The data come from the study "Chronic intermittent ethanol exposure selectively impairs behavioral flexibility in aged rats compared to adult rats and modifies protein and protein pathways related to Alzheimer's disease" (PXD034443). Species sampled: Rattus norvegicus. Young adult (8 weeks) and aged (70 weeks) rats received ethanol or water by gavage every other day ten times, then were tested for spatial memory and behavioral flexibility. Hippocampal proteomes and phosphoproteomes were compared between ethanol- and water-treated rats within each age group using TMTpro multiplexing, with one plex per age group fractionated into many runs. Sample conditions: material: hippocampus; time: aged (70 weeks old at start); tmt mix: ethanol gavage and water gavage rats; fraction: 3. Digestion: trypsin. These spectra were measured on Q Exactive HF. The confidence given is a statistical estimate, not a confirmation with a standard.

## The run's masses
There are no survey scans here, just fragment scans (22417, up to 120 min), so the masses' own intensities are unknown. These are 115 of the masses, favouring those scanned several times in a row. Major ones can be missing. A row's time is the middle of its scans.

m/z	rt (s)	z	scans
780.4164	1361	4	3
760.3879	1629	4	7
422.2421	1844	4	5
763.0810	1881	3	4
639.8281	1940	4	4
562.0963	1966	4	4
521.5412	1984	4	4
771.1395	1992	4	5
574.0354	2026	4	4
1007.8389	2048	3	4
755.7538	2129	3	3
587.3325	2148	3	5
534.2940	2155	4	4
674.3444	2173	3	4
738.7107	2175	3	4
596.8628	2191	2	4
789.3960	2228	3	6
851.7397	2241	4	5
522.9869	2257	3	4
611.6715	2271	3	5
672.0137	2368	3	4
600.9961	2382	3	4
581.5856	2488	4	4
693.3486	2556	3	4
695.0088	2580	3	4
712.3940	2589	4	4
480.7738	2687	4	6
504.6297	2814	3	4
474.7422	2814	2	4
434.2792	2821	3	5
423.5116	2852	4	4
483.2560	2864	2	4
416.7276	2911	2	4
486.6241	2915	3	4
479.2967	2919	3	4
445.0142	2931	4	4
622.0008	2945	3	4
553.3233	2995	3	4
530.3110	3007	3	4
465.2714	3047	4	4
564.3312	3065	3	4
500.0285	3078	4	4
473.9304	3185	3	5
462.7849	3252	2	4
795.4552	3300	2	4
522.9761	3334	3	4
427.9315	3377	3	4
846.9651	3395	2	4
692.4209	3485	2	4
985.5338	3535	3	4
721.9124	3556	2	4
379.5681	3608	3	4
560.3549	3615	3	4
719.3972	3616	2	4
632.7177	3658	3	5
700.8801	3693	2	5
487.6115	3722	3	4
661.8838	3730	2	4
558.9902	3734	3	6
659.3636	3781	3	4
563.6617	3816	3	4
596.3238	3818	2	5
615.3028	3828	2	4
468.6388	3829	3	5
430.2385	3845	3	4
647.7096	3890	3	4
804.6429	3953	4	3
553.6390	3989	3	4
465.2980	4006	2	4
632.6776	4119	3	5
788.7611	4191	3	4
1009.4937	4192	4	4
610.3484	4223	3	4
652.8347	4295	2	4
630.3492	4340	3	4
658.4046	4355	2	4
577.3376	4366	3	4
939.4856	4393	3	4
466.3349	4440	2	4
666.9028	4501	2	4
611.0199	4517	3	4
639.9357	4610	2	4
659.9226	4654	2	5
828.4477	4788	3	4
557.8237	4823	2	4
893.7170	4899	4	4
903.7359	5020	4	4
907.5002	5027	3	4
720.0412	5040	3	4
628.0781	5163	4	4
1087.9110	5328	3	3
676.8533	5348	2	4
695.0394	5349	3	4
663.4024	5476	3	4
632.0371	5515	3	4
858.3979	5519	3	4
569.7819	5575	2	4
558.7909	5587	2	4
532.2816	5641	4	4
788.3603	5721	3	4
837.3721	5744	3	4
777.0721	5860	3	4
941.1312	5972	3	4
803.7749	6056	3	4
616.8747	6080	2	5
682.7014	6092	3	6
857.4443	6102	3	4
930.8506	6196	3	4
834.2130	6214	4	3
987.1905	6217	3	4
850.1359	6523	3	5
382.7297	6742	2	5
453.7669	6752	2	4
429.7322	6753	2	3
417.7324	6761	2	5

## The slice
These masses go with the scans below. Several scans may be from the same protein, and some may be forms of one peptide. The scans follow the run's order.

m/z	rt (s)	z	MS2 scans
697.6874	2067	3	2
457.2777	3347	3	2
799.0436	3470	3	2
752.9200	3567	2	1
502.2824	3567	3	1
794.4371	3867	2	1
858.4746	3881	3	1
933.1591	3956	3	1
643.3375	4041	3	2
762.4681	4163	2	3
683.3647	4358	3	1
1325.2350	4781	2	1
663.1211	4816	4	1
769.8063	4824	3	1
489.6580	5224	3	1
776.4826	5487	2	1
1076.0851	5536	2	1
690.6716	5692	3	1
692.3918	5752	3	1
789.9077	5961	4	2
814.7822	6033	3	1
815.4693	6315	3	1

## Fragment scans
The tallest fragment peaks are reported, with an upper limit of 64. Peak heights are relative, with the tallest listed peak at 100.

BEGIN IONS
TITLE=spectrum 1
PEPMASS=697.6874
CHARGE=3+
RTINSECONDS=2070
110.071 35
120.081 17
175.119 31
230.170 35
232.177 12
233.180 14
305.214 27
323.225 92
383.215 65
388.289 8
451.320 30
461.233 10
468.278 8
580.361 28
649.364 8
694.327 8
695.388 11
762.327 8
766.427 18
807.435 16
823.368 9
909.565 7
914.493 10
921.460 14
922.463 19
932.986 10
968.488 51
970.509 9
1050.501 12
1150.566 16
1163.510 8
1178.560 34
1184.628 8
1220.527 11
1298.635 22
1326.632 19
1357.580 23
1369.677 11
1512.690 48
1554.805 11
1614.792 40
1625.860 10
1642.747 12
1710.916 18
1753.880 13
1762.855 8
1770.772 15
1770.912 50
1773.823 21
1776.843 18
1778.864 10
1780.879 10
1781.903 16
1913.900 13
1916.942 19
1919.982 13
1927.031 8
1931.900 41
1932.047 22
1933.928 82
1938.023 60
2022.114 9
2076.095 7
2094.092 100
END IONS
Candidate: (+304.21)-ERTDDEQFADEK(+304.21) (0.90)
From: Calcium binding protein 39-like (Cab39l, F7FIZ4)
What each peak is: y(1) = 451.320, y(2) = 580.361, y(3) = 695.388, y(4) = 766.427, b(5) = 921.460, b(5)++ = 461.233, b(6) = 1050.501, b(7) = 1178.560, a(7) = 1150.566, F immonium = 120.081, cleaved tag = 305.214

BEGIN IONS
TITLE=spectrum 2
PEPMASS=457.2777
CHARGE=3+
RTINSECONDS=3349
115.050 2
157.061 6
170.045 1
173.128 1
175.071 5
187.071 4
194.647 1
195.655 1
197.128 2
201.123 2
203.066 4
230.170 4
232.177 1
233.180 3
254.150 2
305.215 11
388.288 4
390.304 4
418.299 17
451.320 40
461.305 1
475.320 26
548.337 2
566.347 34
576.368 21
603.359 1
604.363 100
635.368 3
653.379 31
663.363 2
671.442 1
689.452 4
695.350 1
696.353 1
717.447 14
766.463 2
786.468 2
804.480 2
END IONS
Candidate: (+304.21)-LGELSDK(+304.21) (0.99)
From: Clathrin interactor 1 (Clint1, A0A0G2JW94)
What each peak is: y(1) = 451.320, y(2) = 566.347, y(3) = 653.379, y(4) = 766.463, b(1) = 418.299, b(2) = 475.320, b(3) = 604.363, b(4) = 717.447, b(5) = 804.480, y(2)-H2O = 548.337, y(3)-H2O = 635.368, b(5)-H2O = 786.468, a(1) = 390.304, a(3) = 576.368, a(4) = 689.452, internal LS-CO = 173.128, internal SD-CO = 175.071, internal GE = 187.071, internal LS = 201.123, internal SD = 203.066, cleaved tag = 305.215

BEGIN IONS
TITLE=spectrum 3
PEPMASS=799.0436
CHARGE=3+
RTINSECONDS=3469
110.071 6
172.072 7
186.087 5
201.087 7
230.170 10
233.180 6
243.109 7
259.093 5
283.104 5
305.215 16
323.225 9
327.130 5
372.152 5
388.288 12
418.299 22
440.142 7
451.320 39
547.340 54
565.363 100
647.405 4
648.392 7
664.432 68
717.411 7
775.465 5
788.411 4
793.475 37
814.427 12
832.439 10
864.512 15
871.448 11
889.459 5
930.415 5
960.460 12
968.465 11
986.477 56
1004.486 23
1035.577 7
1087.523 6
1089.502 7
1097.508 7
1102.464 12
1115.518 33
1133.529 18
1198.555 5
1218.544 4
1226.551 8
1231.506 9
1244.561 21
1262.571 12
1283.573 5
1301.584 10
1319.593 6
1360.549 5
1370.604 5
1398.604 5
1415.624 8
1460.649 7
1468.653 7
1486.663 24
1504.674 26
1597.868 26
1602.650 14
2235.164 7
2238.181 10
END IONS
Candidate: (+304.21)-LETS(+79.97)DGDEEGNAEVNK(+304.21) (0.98)
From: Transient receptor potential cation channel subfamily V member 2 (Trpv2, Q9WUD2)
What each peak is: y(1) = 451.320, y(2) = 565.363, y(3) = 664.432, y(4) = 793.475, y(5) = 864.512, y(7) = 1035.577, b(1) = 418.299, b(2) = 547.340, b(3) = 648.392, b(5) = 930.415, b(7) = 1102.464, b(8) = 1231.506, b(9) = 1360.549, b(12) = 1602.650, y(3)-NH3 = 647.405, y(4)-H2O = 775.465, b(4)-H3PO4 = 717.411, b(5)-H3PO4 = 832.439, b(6)-H3PO4 = 889.459, b(7)-H3PO4 = 1004.486, b(8)-H3PO4 = 1133.529, b(9)-H3PO4 = 1262.571, b(10)-H3PO4 = 1319.593, b(12)-H3PO4 = 1504.674, internal GN = 172.072, internal NA = 186.087, internal AE = 201.087, internal GNA = 243.109, internal EE = 259.093, internal EGNA = 372.152, cleaved tag = 305.215

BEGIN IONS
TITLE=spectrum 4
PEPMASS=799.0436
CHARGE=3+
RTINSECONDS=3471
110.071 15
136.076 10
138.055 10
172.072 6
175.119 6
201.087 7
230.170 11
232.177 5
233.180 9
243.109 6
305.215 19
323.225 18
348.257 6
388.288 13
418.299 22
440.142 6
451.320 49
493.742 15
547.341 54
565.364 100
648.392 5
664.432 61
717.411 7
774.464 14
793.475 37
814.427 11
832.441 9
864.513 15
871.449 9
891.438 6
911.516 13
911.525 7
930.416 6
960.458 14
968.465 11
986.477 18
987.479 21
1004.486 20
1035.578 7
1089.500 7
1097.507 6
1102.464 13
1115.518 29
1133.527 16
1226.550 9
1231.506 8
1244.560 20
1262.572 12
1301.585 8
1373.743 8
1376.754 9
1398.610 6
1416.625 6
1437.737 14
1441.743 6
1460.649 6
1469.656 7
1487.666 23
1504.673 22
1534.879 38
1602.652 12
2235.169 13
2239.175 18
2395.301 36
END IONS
Same precursor as scan 3 and at about the same time. Shared peaks include scan 3's b(8), b(12), y(1), y(2), y(3), y(4), y(5) and y(7).
Candidate: (+304.21)-LETS(+79.97)DGDEEGNAEVNK(+304.21) (0.98)
From: Transient receptor potential cation channel subfamily V member 2 (Trpv2, Q9WUD2)
What each peak is: y(1) = 451.320, y(2) = 565.364, y(3) = 664.432, y(4) = 793.475, y(5) = 864.513, y(7) = 1035.578, b(1) = 418.299, b(2) = 547.341, b(3) = 648.392, b(5) = 930.416, b(7) = 1102.464, b(8) = 1231.506, b(12) = 1602.652, b(4)-H3PO4 = 717.411, b(5)-H3PO4 = 832.441, b(7)-H3PO4 = 1004.486, b(8)-H3PO4 = 1133.527, b(9)-H3PO4 = 1262.572, b(12)-H3PO4 = 1504.673, internal GN = 172.072, internal AE = 201.087, internal GNA = 243.109, cleaved tag = 305.215

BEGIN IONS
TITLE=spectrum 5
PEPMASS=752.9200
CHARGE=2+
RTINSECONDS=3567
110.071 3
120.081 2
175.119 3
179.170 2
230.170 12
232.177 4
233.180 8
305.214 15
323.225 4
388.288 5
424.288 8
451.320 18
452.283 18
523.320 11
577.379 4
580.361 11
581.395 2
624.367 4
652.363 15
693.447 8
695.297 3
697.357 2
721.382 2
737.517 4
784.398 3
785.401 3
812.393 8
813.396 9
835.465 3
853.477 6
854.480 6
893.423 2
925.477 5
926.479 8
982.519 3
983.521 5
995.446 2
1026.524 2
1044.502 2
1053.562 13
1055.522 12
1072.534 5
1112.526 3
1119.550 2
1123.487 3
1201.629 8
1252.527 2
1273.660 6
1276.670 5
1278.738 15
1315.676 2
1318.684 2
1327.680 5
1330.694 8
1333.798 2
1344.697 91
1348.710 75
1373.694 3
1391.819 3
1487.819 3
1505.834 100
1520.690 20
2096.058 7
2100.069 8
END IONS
Candidate: (+304.21)-FAEC(+57.02)LEK(+304.21) (0.99)
From: Serine and arginine repetitive matrix 1 (Srrm1, F7FND9)
What each peak is: y(1) = 451.320, y(2) = 580.361, y(3) = 693.447, y(4) = 853.477, y(5) = 982.519, y(6) = 1053.562, b(1) = 452.283, b(2) = 523.320, b(3) = 652.363, b(4) = 812.393, b(5) = 925.477, y(4)-H2O = 835.465, a(1) = 424.288, a(3) = 624.367, a(4) = 784.398, F immonium = 120.081, cleaved tag = 305.214, y(4) isotope = 854.480

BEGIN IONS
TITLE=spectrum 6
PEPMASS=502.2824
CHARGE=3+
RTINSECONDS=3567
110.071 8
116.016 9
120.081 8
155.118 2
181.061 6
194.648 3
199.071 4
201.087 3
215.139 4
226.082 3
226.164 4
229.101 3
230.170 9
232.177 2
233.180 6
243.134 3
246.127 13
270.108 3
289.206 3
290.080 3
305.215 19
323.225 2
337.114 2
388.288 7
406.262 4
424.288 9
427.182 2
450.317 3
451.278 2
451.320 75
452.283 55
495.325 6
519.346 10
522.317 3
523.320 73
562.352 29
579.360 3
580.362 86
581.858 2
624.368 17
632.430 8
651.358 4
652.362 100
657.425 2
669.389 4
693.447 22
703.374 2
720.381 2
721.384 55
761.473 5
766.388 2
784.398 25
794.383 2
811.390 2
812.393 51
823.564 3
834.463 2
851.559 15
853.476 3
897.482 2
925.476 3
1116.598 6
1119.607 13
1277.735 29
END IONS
The same neutral mass as scan 5, in a different charge state and at about the same time. Recurring here: that scan's b(2), b(3), b(4), b(5), y(1), y(2), y(3) and y(4).
Candidate: (+304.21)-FAEC(+57.02)LEK(+304.21) (0.99)
From: Serine and arginine repetitive matrix 1 (Srrm1, F7FND9)
What each peak is: y(1) = 451.320, y(1)++ = 226.164, y(2) = 580.362, y(3) = 693.447, y(4) = 853.476, b(1) = 452.283, b(2) = 523.320, b(3) = 652.362, b(4) = 812.393, b(5) = 925.476, y(2)-H2O = 562.352, b(4)-H2O = 794.383, a(1) = 424.288, a(2) = 495.325, a(3) = 624.368, a(4) = 784.398, a(5) = 897.482, internal AE = 201.087, internal LE-CO = 215.139, internal LE = 243.134, internal EC(+57.02) = 290.080, F immonium = 120.081, cleaved tag = 305.215

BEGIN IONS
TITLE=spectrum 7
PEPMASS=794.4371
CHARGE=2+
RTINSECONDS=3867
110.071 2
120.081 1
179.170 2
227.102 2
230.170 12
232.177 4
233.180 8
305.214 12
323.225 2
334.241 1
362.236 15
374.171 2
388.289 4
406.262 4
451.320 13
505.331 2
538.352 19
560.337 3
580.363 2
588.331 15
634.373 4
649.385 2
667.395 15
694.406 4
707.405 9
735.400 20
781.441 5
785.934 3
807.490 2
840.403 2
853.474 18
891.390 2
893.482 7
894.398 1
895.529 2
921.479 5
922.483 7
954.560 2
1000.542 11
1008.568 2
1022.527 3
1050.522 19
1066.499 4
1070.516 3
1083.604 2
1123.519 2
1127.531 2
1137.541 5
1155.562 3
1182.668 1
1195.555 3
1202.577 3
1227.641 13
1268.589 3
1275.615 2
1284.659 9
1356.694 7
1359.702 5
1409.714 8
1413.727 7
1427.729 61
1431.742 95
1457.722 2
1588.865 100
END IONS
Candidate: (+304.21)-GPEFWESK(+304.21) (0.99)
From: WASH complex subunit 5 (Washc5, A0A8I6AFP0)
What each peak is: y(1) = 451.320, y(2) = 538.352, y(3) = 667.395, y(4) = 853.474, y(5) = 1000.542, b(1) = 362.236, b(3) = 588.331, b(4) = 735.400, b(5) = 921.479, b(6) = 1050.522, y(3)-H2O = 649.385, a(1) = 334.241, a(3) = 560.337, a(4) = 707.405, a(5) = 893.482, a(6) = 1022.527, internal PEF = 374.171, F immonium = 120.081, cleaved tag = 305.214

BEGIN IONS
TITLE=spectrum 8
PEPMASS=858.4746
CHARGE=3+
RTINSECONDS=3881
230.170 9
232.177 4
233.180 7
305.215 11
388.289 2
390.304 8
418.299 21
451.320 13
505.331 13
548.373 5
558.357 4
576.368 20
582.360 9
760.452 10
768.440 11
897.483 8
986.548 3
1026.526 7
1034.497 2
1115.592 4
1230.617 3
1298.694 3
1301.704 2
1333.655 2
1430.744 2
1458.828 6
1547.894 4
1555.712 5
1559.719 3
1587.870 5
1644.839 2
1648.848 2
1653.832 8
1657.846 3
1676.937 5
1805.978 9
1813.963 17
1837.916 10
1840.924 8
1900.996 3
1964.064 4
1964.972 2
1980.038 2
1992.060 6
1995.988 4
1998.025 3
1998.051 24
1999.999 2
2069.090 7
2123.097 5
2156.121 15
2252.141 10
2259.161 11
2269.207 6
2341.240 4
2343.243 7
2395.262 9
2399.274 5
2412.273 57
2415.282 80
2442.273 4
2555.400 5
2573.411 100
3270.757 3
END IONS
Candidate: (+304.21)-ISAPSPEEK(+304.21)EEWMK(+304.21) (0.99)
From: Cytohesin-3 (Cyth3, P97696)
What each peak is: y(1) = 451.320, y(2) = 582.360, y(3) = 768.440, y(4) = 897.483, y(5) = 1026.526, y(6) = 1458.828, y(7) = 1587.870, y(9) = 1813.963, y(10) = 1900.996, y(11) = 1998.051, y(12) = 2069.090, y(13) = 2156.121, b(1) = 418.299, b(2) = 505.331, b(3) = 576.368, b(5) = 760.452, b(7) = 986.548, b(8) = 1115.592, b(9) = 1547.894, b(10) = 1676.937, b(11) = 1805.978, b(12) = 1992.060, b(13) = 2123.097, y(11)-H2O = 1980.038, b(3)-H2O = 558.357, a(1) = 390.304, a(3) = 548.373, a(12) = 1964.064, p = 2573.411, cleaved tag = 305.215

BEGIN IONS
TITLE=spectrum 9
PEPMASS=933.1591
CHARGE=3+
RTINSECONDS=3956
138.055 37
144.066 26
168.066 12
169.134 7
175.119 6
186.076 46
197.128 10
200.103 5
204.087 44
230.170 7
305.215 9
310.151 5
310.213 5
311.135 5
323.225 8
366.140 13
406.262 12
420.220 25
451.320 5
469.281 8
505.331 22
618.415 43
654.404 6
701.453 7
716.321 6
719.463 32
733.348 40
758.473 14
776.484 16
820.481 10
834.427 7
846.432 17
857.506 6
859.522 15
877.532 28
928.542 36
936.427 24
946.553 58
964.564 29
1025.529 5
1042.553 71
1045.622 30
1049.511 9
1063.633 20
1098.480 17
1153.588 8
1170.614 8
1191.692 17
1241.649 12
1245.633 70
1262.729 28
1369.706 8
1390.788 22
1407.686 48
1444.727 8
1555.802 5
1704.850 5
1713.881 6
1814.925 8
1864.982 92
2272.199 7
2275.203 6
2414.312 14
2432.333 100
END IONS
Candidate: (+304.21)-TVLTGTSVQAQPVLPTDSASR + O-linked sugar of composition HexNAc1Hex1 (+365.132 Da) (site open) (0.90)
From: Brevican core protein (Bcan, P55068)
What each peak is: y(1) = 175.119, y(4) = 420.220, y(7) = 733.348, y(8) = 846.432, y(10) = 1042.553, y(11) = 1170.614, y(12) = 1241.649, y(13) = 1369.706, y(15) = 1555.802, y(17) = 1713.881, y(18) = 1814.925, b(1) = 406.262, b(2) = 505.331, b(3) = 618.415, b(4) = 719.463, b(5) = 776.484, b(6) = 877.532, b(7) = 964.564, b(8) = 1063.633, b(9) = 1191.692, b(10) = 1262.729, b(11) = 1390.788, y(7)-NH3 = 716.321, y(10)-NH3 = 1025.529, y(11)-NH3 = 1153.588, b(4)-H2O = 701.453, b(5)-H2O = 758.473, b(6)-H2O = 859.522, b(7)-H2O = 946.553, b(8)-H2O = 1045.622, ox HexNAc fragment = 138.055, ox HexNAc fragment = 144.066, ox HexNAc-2H2O = 168.066, ox HexNAc-H2O = 186.076, ox HexNAc = 204.087, ox HexHexNAc = 366.140, Y0 = 2432.333, internal PV-CO = 169.134, internal PV = 197.128, internal QA = 200.103, internal PVL = 310.213, cleaved tag = 305.215

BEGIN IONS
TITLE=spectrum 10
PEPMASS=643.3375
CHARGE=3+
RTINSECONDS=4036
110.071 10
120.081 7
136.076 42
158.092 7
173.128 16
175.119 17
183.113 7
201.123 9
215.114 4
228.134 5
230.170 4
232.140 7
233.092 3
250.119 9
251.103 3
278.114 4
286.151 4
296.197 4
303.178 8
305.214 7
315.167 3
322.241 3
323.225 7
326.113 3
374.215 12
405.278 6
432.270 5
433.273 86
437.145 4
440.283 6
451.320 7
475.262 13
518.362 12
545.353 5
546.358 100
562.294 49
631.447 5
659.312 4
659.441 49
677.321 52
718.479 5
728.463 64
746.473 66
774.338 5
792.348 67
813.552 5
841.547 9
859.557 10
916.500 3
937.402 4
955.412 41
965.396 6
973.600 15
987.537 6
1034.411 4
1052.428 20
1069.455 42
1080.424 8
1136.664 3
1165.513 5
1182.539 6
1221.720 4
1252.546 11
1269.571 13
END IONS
Candidate: (+304.21)-QILSLNYDDSTAAGR (0.99)
From: WASH complex subunit 5 (Washc5, A0A8I6AFP0)
What each peak is: y(1) = 175.119, y(2) = 232.140, y(3) = 303.178, y(4) = 374.215, y(5) = 475.262, y(6) = 562.294, y(7) = 677.321, y(8) = 792.348, y(9) = 955.412, y(10) = 1069.455, y(11) = 1182.539, y(12) = 1269.571, b(1) = 433.273, b(2) = 546.358, b(3) = 659.441, b(4) = 746.473, b(5) = 859.557, b(6) = 973.600, b(7) = 1136.664, y(1)-NH3 = 158.092, y(2)-NH3 = 215.114, y(3)-NH3 = 286.151, y(7)-H2O = 659.312, y(8)-H2O = 774.338, y(9)-H2O = 937.402, y(10)-NH3 = 1052.428, y(11)-NH3 = 1165.513, y(12)-NH3 = 1252.546, b(4)-H2O = 728.463, b(5)-H2O = 841.547, a(1) = 405.278, a(2) = 518.362, a(3) = 631.447, a(4) = 718.479, internal LS-CO = 173.128, internal LS-H2O = 183.113, internal LS = 201.123, internal LN = 228.134, internal NY-CO = 250.119, internal NY = 278.114, internal SLN = 315.167, Y immonium = 136.076, cleaved tag = 305.214

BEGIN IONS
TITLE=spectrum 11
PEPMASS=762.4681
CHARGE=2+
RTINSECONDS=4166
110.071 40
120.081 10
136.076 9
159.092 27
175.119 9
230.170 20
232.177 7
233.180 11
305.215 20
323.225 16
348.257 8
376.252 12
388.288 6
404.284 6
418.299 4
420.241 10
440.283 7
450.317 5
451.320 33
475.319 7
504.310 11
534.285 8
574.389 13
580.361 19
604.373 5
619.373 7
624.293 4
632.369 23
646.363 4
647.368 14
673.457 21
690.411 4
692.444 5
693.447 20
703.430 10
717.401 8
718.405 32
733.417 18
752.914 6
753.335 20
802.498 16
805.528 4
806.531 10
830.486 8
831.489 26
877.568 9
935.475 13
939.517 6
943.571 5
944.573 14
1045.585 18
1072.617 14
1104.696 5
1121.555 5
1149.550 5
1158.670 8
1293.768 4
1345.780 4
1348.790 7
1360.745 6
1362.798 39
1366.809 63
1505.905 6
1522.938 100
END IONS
Candidate: (+304.21)-DNLAILEK(+304.21) (0.99)
From: Calcium binding protein 39-like (Cab39l, F7FIZ4)
What each peak is: y(1) = 451.320, y(2) = 580.361, y(3) = 693.447, y(4) = 806.531, y(5) = 877.568, y(7) = 1104.696, b(1) = 420.241, b(2) = 534.285, b(3) = 647.368, b(4) = 718.405, b(5) = 831.489, b(6) = 944.573, a(3) = 619.373, a(4) = 690.411, cleaved tag = 305.215

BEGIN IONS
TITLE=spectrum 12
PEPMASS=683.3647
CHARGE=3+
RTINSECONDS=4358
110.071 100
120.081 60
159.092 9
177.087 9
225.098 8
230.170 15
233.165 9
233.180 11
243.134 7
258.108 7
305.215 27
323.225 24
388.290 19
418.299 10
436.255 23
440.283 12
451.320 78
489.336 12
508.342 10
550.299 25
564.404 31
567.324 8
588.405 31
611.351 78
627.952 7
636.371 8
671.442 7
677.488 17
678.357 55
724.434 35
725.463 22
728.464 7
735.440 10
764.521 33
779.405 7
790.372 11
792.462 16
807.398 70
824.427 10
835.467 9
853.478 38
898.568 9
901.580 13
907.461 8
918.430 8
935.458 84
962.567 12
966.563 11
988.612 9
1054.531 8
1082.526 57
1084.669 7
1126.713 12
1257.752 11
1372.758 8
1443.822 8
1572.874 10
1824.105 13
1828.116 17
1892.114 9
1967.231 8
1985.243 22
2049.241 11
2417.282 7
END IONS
Candidate: (+304.21)-MNQEQFIELC(+57.02)K(+304.21) (0.99)
From: TBC1 domain family member 9B (Tbc1d9b, F1LRL4)
What each peak is: y(1) = 451.320, y(2) = 611.351, y(3) = 724.434, y(4) = 853.478, y(5) = 966.563, b(1) = 436.255, b(2) = 550.299, b(3) = 678.357, b(4) = 807.398, b(5) = 935.458, b(6) = 1082.526, y(4)-H2O = 835.467, b(4)-NH3 = 790.372, b(5)-NH3 = 918.430, a(4) = 779.405, a(5) = 907.461, a(6) = 1054.531, internal IE = 243.134, internal QE = 258.108, F immonium = 120.081, cleaved tag = 305.215

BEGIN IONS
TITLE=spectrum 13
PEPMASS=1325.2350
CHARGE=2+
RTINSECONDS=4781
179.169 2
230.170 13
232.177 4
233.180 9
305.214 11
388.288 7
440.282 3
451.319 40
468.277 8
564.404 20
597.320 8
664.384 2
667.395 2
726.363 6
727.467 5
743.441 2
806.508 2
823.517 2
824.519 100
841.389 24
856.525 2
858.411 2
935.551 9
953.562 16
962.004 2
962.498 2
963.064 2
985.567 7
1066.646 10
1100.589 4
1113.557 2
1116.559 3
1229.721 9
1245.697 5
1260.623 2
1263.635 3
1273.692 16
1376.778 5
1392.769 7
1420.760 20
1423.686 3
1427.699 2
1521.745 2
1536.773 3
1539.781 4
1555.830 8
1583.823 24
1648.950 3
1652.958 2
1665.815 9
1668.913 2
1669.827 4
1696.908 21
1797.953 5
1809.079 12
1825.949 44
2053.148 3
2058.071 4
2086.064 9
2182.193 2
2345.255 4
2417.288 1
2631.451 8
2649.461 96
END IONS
Candidate: (+304.21)-YEEDK(+304.21)FYLEPYLK(+304.21) (0.99)
From: Cytochrome b-c1 complex subunit 7 (Uqcrb, K3W4V0)
What each peak is: y(1) = 451.319, y(2) = 564.404, y(3) = 727.467, y(4) = 824.519, y(5) = 953.562, y(6) = 1066.646, y(8) = 1376.778, y(9) = 1809.079, y(11) = 2053.148, y(12) = 2182.193, b(1) = 468.277, b(2) = 597.320, b(3) = 726.363, b(4) = 841.389, b(5) = 1273.692, b(6) = 1420.760, b(7) = 1583.823, b(8) = 1696.908, b(9) = 1825.949, b(10)++ = 962.004, b(11) = 2086.064, y(4)-H2O = 806.508, y(5)-H2O = 935.551, a(1) = 440.282, a(5) = 1245.697, a(6) = 1392.769, a(7) = 1555.830, a(8) = 1668.913, a(9) = 1797.953, a(11) = 2058.071, p = 2649.461, internal K(+304.21)FY = 743.441, internal K(+304.21)FYL = 856.525, cleaved tag = 305.214, b(10)++ isotope = 962.498

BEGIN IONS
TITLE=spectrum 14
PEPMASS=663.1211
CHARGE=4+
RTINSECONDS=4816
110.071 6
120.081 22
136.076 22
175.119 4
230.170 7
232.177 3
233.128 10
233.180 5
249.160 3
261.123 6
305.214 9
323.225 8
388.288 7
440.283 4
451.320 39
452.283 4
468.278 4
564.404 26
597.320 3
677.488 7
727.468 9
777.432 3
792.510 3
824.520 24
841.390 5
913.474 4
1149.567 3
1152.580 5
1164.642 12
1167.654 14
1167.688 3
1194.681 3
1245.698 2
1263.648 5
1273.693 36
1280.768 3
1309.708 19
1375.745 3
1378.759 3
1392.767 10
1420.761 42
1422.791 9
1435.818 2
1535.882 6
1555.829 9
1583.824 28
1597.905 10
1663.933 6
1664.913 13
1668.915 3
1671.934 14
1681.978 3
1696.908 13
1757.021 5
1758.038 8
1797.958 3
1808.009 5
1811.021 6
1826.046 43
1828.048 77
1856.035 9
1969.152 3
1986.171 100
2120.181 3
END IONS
The same neutral mass as scan 13, at another charge. Shared peaks include that scan's b(5), b(6), b(7), b(8), y(1), y(2), y(3) and y(4).
Candidate: (+304.21)-YEEDK(+304.21)FYLEPYLK(+304.21) (0.99)
From: Cytochrome b-c1 complex subunit 7 (Uqcrb, K3W4V0)
What each peak is: y(1) = 451.320, y(2) = 564.404, y(3) = 727.468, y(4) = 824.520, b(1) = 468.278, b(2) = 597.320, b(4) = 841.390, b(5) = 1273.693, b(6) = 1420.761, b(7) = 1583.824, b(8) = 1696.908, b(9)++ = 913.474, a(1) = 440.283, a(5) = 1245.698, a(6) = 1392.767, a(7) = 1555.829, a(8) = 1668.915, F immonium = 120.081, Y immonium = 136.076, cleaved tag = 305.214

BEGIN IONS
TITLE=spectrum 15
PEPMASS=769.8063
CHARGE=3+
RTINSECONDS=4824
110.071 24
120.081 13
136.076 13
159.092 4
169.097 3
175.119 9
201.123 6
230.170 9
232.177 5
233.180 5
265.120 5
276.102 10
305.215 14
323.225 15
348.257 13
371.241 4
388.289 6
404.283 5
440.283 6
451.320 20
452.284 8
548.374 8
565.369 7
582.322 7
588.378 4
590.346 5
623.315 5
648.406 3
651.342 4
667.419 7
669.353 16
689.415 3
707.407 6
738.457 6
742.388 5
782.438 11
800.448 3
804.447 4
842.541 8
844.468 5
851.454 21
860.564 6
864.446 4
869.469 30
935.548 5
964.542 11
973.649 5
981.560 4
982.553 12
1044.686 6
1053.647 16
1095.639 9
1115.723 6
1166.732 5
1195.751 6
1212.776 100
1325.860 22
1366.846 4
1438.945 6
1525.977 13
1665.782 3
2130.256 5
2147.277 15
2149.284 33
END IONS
Candidate: (+304.21)-YNSLSILPAALGK(+304.21)PVR (0.99)
From: Prostamide/prostaglandin F synthase (Prxl2b, D3ZVR7)
What each peak is: y(1) = 175.119, y(3) = 371.241, y(5) = 860.564, y(6) = 973.649, y(7) = 1044.686, y(8) = 1115.723, y(9) = 1212.776, y(10) = 1325.860, y(11) = 1438.945, y(12) = 1525.977, b(2) = 582.322, b(3) = 669.353, b(4) = 782.438, b(5) = 869.469, b(6) = 982.553, b(7) = 1095.639, y(9)-NH3 = 1195.751, b(3)-H2O = 651.342, b(5)-H2O = 851.454, b(6)-H2O = 964.542, a(1) = 440.283, internal PA = 169.097, internal SL = 201.123, internal PAALGK(+304.21) = 842.541, Y immonium = 136.076, cleaved tag = 305.215

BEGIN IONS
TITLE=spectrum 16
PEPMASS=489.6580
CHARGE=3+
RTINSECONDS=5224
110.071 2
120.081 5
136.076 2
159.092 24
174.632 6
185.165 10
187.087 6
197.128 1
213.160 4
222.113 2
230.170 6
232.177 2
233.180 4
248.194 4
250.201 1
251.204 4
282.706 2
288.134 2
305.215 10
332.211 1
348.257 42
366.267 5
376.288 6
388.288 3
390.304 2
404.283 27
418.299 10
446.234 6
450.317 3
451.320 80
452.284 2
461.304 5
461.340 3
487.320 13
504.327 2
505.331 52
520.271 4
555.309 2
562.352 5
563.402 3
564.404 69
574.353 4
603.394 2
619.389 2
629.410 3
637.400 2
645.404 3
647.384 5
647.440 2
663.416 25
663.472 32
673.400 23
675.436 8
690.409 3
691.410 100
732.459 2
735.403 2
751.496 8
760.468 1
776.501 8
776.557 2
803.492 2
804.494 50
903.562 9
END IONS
Candidate: (+304.21)-TRELVLK(+304.21) (0.60)
From: TBC1 domain family member 9B (Tbc1d9b, F1LRL4), if the peptide is right
What each peak is: y(1) = 451.320, y(2) = 564.404, y(2)++ = 282.706, y(3) = 663.472, y(4) = 776.557, b(3) = 691.410, b(4) = 804.494, b(5) = 903.562, b(5)++ = 452.284, b(3)-H2O = 673.400, a(3) = 663.416, a(4) = 776.501, internal LV-CO = 185.165, internal LV = 213.160, cleaved tag = 305.215

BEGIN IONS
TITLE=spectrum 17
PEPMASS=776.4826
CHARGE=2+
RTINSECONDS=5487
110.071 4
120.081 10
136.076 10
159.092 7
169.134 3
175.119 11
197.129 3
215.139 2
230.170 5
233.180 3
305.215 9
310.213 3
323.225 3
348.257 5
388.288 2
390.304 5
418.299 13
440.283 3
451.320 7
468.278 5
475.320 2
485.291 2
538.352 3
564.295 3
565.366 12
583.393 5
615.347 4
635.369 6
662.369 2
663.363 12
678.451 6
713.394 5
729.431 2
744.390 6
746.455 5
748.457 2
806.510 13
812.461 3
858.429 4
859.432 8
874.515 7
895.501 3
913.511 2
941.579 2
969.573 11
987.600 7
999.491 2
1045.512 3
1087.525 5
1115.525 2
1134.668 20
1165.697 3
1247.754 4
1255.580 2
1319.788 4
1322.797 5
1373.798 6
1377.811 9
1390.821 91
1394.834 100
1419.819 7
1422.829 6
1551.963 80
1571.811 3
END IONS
Candidate: (+304.21)-LFIQYPVLVR (0.99)
From: GATOR1 complex protein DEPDC5 (Depdc5, A0A8I5YBC5)
What each peak is: y(1) = 175.119, y(5) = 583.393, y(6) = 746.455, y(7) = 874.515, y(8) = 987.600, y(9) = 1134.668, b(1) = 418.299, b(2) = 565.366, b(3) = 678.451, b(4) = 806.510, b(5) = 969.573, b(7) = 1165.697, y(6)-NH3 = 729.431, a(1) = 390.304, a(5) = 941.579, p = 1551.963, internal PVL = 310.213, F immonium = 120.081, Y immonium = 136.076, cleaved tag = 305.215

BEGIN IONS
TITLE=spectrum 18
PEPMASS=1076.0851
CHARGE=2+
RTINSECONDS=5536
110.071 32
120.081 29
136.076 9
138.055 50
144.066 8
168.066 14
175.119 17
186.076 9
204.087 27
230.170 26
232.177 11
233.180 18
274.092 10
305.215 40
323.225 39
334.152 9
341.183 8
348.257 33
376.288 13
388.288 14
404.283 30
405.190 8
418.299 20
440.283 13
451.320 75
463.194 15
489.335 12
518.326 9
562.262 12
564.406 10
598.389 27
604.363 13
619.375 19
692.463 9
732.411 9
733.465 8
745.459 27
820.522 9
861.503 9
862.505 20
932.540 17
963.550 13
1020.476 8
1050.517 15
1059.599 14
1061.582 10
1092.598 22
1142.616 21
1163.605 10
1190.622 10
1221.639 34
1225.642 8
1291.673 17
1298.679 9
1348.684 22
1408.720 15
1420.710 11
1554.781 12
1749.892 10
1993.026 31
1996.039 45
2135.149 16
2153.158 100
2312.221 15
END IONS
Candidate: (+304.21)-VNTLETEEWFFK(+304.21) (0.99)
From: Tyrosine-protein kinase Lyn (Lyn, Q07014)
What each peak is: y(1) = 451.320, y(2) = 598.389, y(3) = 745.459, b(1) = 404.283, b(2) = 518.326, b(3) = 619.375, b(5) = 861.503, a(1) = 376.288, F immonium = 120.081, cleaved tag = 305.215

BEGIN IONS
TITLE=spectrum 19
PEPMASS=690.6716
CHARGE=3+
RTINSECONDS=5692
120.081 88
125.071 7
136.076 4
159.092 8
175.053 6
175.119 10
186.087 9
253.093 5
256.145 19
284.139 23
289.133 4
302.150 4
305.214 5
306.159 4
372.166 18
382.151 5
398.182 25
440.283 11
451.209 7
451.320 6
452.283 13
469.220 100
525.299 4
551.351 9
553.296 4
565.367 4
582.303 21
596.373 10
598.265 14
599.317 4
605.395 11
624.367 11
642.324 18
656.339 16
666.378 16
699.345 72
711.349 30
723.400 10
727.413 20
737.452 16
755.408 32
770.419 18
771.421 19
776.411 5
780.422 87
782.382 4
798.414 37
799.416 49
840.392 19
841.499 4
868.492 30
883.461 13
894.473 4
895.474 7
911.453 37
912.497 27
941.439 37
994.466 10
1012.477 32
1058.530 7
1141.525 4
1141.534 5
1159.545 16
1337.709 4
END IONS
Candidate: (+304.21)-FVDGGMFATELEYMR (0.99)
From: Phosphoinositide 3-kinase regulatory subunit 4 (Pik3r4, P0C0R5)
What each peak is: y(1) = 175.119, y(2) = 306.159, y(3) = 469.220, y(4) = 598.265, y(5) = 711.349, y(6) = 840.392, y(7) = 941.439, y(8) = 1012.477, y(9) = 1159.545, b(1) = 452.283, b(2) = 551.351, b(3) = 666.378, b(4) = 723.400, b(5) = 780.422, b(6) = 911.453, b(7) = 1058.530, y(2)-NH3 = 289.133, y(3)-H2O = 451.209, y(8)-H2O = 994.466, y(9)-H2O = 1141.534, a(6) = 883.461, F immonium = 120.081, Y immonium = 136.076, cleaved tag = 305.214

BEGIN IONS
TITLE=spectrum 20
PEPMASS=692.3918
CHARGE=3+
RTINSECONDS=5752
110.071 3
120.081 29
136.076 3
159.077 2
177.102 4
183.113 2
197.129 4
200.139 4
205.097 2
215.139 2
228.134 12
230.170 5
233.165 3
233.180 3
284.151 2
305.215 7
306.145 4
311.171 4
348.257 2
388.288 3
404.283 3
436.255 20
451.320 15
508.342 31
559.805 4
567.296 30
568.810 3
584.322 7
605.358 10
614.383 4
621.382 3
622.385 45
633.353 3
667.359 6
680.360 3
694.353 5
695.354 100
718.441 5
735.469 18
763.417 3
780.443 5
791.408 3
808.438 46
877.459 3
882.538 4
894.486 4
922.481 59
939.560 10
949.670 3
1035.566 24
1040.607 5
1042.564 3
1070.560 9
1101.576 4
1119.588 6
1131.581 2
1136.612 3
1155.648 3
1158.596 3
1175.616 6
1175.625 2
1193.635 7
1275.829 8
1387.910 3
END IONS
Candidate: (+304.21)-MMQINLTGFLNGK(+304.21) (0.99)
From: Serine and arginine repetitive matrix 1 (Srrm1, F7FND9)
What each peak is: y(1) = 451.320, y(2) = 508.342, y(3) = 622.385, y(4) = 735.469, y(5) = 882.538, y(6) = 939.560, y(7) = 1040.607, b(1) = 436.255, b(2) = 567.296, b(3) = 695.354, b(4) = 808.438, b(5) = 922.481, b(6) = 1035.566, b(7) = 1136.612, b(8) = 1193.635, y(3)-NH3 = 605.358, y(4)-NH3 = 718.441, b(4)-NH3 = 791.408, b(7)-NH3 = 1119.588, b(8)-H2O = 1175.625, a(3) = 667.359, a(4) = 780.443, a(5) = 894.486, internal TG = 159.077, internal GF-CO = 177.102, internal LT-H2O = 197.129, internal IN-CO = 200.139, internal GF = 205.097, internal LT = 215.139, internal IN = 228.134, internal TGF = 306.145, F immonium = 120.081, cleaved tag = 305.215

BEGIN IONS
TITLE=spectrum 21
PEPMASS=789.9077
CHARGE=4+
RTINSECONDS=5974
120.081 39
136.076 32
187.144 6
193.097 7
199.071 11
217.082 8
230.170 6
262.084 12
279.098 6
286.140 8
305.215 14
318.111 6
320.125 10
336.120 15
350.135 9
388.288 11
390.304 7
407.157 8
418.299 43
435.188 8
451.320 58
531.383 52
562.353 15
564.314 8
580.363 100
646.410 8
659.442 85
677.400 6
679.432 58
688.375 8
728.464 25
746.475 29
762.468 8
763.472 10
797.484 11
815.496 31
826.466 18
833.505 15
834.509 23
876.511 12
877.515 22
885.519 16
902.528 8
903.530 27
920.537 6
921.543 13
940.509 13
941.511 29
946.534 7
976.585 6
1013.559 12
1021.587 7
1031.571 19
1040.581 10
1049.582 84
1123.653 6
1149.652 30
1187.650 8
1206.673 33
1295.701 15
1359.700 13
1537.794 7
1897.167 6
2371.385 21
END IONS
Candidate: (+304.21)-ILQSSSEVGYDAMLGDFVNM(+15.99)VEK(+304.21) (0.99)
From: 60 kDa heat shock protein, mitochondrial (Hspd1, P63039)
What each peak is: y(1) = 451.320, y(2) = 580.363, y(3) = 679.432, y(4) = 826.466, y(5) = 940.509, b(1) = 418.299, b(2) = 531.383, b(3) = 659.442, b(4) = 746.475, b(5) = 833.505, b(6) = 920.537, b(7) = 1049.582, y(2)-H2O = 562.353, y(4)-CH4SO = 762.468, y(5)-CH4SO = 876.511, b(4)-H2O = 728.464, b(5)-H2O = 815.496, b(6)-H2O = 902.528, b(7)-H2O = 1031.571, b(9)-H2O = 1187.650, a(1) = 390.304, a(7) = 1021.587, internal SE-H2O = 199.071, internal SE = 217.082, internal NM(+15.99) = 262.084, internal YD = 279.098, internal EVG = 286.140, internal DAM = 318.111, internal GDF = 320.125, internal GYD = 336.120, internal YDA = 350.135, internal GYDA = 407.157, internal VGYD = 435.188, F immonium = 120.081, Y immonium = 136.076, cleaved tag = 305.215

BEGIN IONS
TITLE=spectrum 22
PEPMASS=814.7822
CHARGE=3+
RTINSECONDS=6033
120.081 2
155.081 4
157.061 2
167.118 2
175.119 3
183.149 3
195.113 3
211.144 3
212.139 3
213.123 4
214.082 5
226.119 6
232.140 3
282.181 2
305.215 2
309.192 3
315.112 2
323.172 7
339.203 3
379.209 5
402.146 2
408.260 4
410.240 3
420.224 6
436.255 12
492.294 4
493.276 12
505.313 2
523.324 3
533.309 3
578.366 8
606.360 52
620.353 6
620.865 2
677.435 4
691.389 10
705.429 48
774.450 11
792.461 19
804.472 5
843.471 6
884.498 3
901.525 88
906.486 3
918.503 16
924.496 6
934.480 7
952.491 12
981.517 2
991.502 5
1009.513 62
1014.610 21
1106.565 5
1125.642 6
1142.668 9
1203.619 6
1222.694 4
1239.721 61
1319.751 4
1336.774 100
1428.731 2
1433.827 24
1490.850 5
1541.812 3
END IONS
Candidate: (+304.21)-MGLVSC(+57.02)GPPPQLPLAQIFGR (0.99)
From: Brevican core protein (Bcan, P55068)
What each peak is: y(1) = 175.119, y(2) = 232.140, y(3) = 379.209, y(4) = 492.294, y(5) = 620.353, y(6) = 691.389, y(7) = 804.472, y(8) = 901.525, y(9) = 1014.610, y(10) = 1142.668, y(11) = 1239.721, y(12) = 1336.774, y(13) = 1433.827, y(14) = 1490.850, b(1) = 436.255, b(2) = 493.276, b(3) = 606.360, b(4) = 705.429, b(5) = 792.461, b(6) = 952.491, b(7) = 1009.513, b(8) = 1106.565, b(9) = 1203.619, b(11) = 1428.731, b(12) = 1541.812, y(8)-NH3 = 884.498, y(10)-NH3 = 1125.642, y(11)-NH3 = 1222.694, y(12)-NH3 = 1319.751, b(5)-H2O = 774.450, b(6)-H2O = 934.480, b(7)-H2O = 991.502, a(1) = 408.260, a(3) = 578.366, a(4) = 677.435, a(6) = 924.496, a(7) = 981.517, internal GP = 155.081, internal PP-CO = 167.118, internal LP-CO = 183.149, internal PP = 195.113, internal LP = 211.144, internal PQ = 226.119, internal PLA = 282.181, internal C(+57.02)GP = 315.112, internal PPQ = 323.172, internal PQL = 339.203, internal SC(+57.02)GP = 402.146, internal PLAQ = 410.240, internal PPPQ = 420.224, internal PLAQI = 523.324, internal PPPQL = 533.309, F immonium = 120.081, cleaved tag = 305.215

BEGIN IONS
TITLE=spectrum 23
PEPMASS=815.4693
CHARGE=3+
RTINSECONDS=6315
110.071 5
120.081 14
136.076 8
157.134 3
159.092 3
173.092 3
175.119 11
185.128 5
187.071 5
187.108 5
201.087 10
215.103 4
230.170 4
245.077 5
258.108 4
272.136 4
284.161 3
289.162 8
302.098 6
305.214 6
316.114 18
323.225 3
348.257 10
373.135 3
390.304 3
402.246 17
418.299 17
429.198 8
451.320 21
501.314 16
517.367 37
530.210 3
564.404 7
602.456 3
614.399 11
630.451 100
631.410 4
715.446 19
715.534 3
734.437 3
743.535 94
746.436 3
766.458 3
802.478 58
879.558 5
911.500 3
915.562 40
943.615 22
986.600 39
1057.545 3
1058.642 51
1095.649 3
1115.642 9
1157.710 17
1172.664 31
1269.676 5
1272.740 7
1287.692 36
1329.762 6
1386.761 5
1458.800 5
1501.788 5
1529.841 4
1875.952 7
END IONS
Candidate: (+304.21)-LVIIAEDVDGEALSTLVLNR (0.99)
From: 60 kDa heat shock protein, mitochondrial (Hspd1, P63039)
What each peak is: y(1) = 175.119, y(2) = 289.162, y(3) = 402.246, y(4) = 501.314, y(5) = 614.399, y(6) = 715.446, y(7) = 802.478, y(8) = 915.562, y(9) = 986.600, y(10) = 1115.642, y(11) = 1172.664, y(12) = 1287.692, y(13) = 1386.761, y(14) = 1501.788, b(1) = 418.299, b(2) = 517.367, b(3) = 630.451, b(4) = 743.535, b(6) = 943.615, b(7) = 1058.642, b(8) = 1157.710, b(9) = 1272.740, b(10) = 1329.762, b(11) = 1458.800, b(12) = 1529.841, y(2)-NH3 = 272.136, y(12)-H2O = 1269.676, a(1) = 390.304, a(3) = 602.456, internal IA-CO = 157.134, internal AE-CO = 173.092, internal IA = 185.128, internal GE = 187.071, internal DV-CO = 187.108, internal AE = 201.087, internal DV = 215.103, internal ED = 245.077, internal GEA = 258.108, internal DGE = 302.098, internal AED = 316.114, internal DGEA = 373.135, internal IAED = 429.198, cleaved tag = 305.214

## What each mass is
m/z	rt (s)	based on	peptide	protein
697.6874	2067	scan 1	(+304.21)-ERTDDEQFADEK(+304.21)	Cab39l
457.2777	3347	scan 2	(+304.21)-LGELSDK(+304.21)	Clint1
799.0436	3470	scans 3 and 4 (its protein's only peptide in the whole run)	(+304.21)-LETS(+79.97)DGDEEGNAEVNK(+304.21)	Trpv2 (rests on one peptide)
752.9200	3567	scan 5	(+304.21)-FAEC(+57.02)LEK(+304.21)	Srrm1
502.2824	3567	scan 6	(+304.21)-FAEC(+57.02)LEK(+304.21)	Srrm1
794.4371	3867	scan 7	(+304.21)-GPEFWESK(+304.21)	Washc5
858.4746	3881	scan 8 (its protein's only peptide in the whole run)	(+304.21)-ISAPSPEEK(+304.21)EEWMK(+304.21)	Cyth3 (rests on one peptide)
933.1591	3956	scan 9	(+304.21)-TVLTGTSVQAQPVLPTDSASR and O-linked sugar of composition HexNAc1Hex1 (+365.132 Da), position not fixed by the fragments	Bcan
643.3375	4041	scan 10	(+304.21)-QILSLNYDDSTAAGR	Washc5
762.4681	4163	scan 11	(+304.21)-DNLAILEK(+304.21)	Cab39l
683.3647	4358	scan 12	(+304.21)-MNQEQFIELC(+57.02)K(+304.21)	Tbc1d9b
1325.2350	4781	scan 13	(+304.21)-YEEDK(+304.21)FYLEPYLK(+304.21)	Uqcrb
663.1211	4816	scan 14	(+304.21)-YEEDK(+304.21)FYLEPYLK(+304.21)	Uqcrb
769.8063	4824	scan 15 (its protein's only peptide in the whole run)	(+304.21)-YNSLSILPAALGK(+304.21)PVR	Prxl2b (rests on one peptide)
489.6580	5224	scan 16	(+304.21)-TRELVLK(+304.21) (uncertain)	Tbc1d9b, if the peptide is right
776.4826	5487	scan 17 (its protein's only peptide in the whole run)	(+304.21)-LFIQYPVLVR	Depdc5 (rests on one peptide)
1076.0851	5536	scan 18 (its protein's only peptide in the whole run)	(+304.21)-VNTLETEEWFFK(+304.21)	Lyn (rests on one peptide)
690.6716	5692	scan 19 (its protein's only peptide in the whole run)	(+304.21)-FVDGGMFATELEYMR	Pik3r4 (rests on one peptide)
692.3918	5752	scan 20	(+304.21)-MMQINLTGFLNGK(+304.21)	Srrm1
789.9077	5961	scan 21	(+304.21)-ILQSSSEVGYDAMLGDFVNM(+15.99)VEK(+304.21)	Hspd1
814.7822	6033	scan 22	(+304.21)-MGLVSC(+57.02)GPPPQLPLAQIFGR	Bcan
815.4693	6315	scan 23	(+304.21)-LVIIAEDVDGEALSTLVLNR	Hspd1

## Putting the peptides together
- Scans 1 and 11: 2 peptides of Calcium binding protein 39-like (Cab39l, F7FIZ4). These scans cover residues 23-30 and 311-322 of its 337 residues.
- Scans 5, 6 and 20: 2 peptides of Serine and arginine repetitive matrix 1 (Srrm1, F7FND9). These scans cover residues 30-36 and 84-96 of its 922 residues.
- Scans 7 and 10: 2 peptides of WASH complex subunit 5 (Washc5, A0A8I6AFP0). These scans cover residues 63-70 and 482-496 of its 1161 residues.
- Scans 9 and 22: 2 peptides of Brevican core protein (Bcan, P55068). These scans cover residues 594-614 and 786-805 of its 883 residues.
- Scans 21 and 23: 2 peptides of 60 kDa heat shock protein, mitochondrial (Hspd1, P63039). These scans cover residues 271-290 and 494-516 of its 573 residues.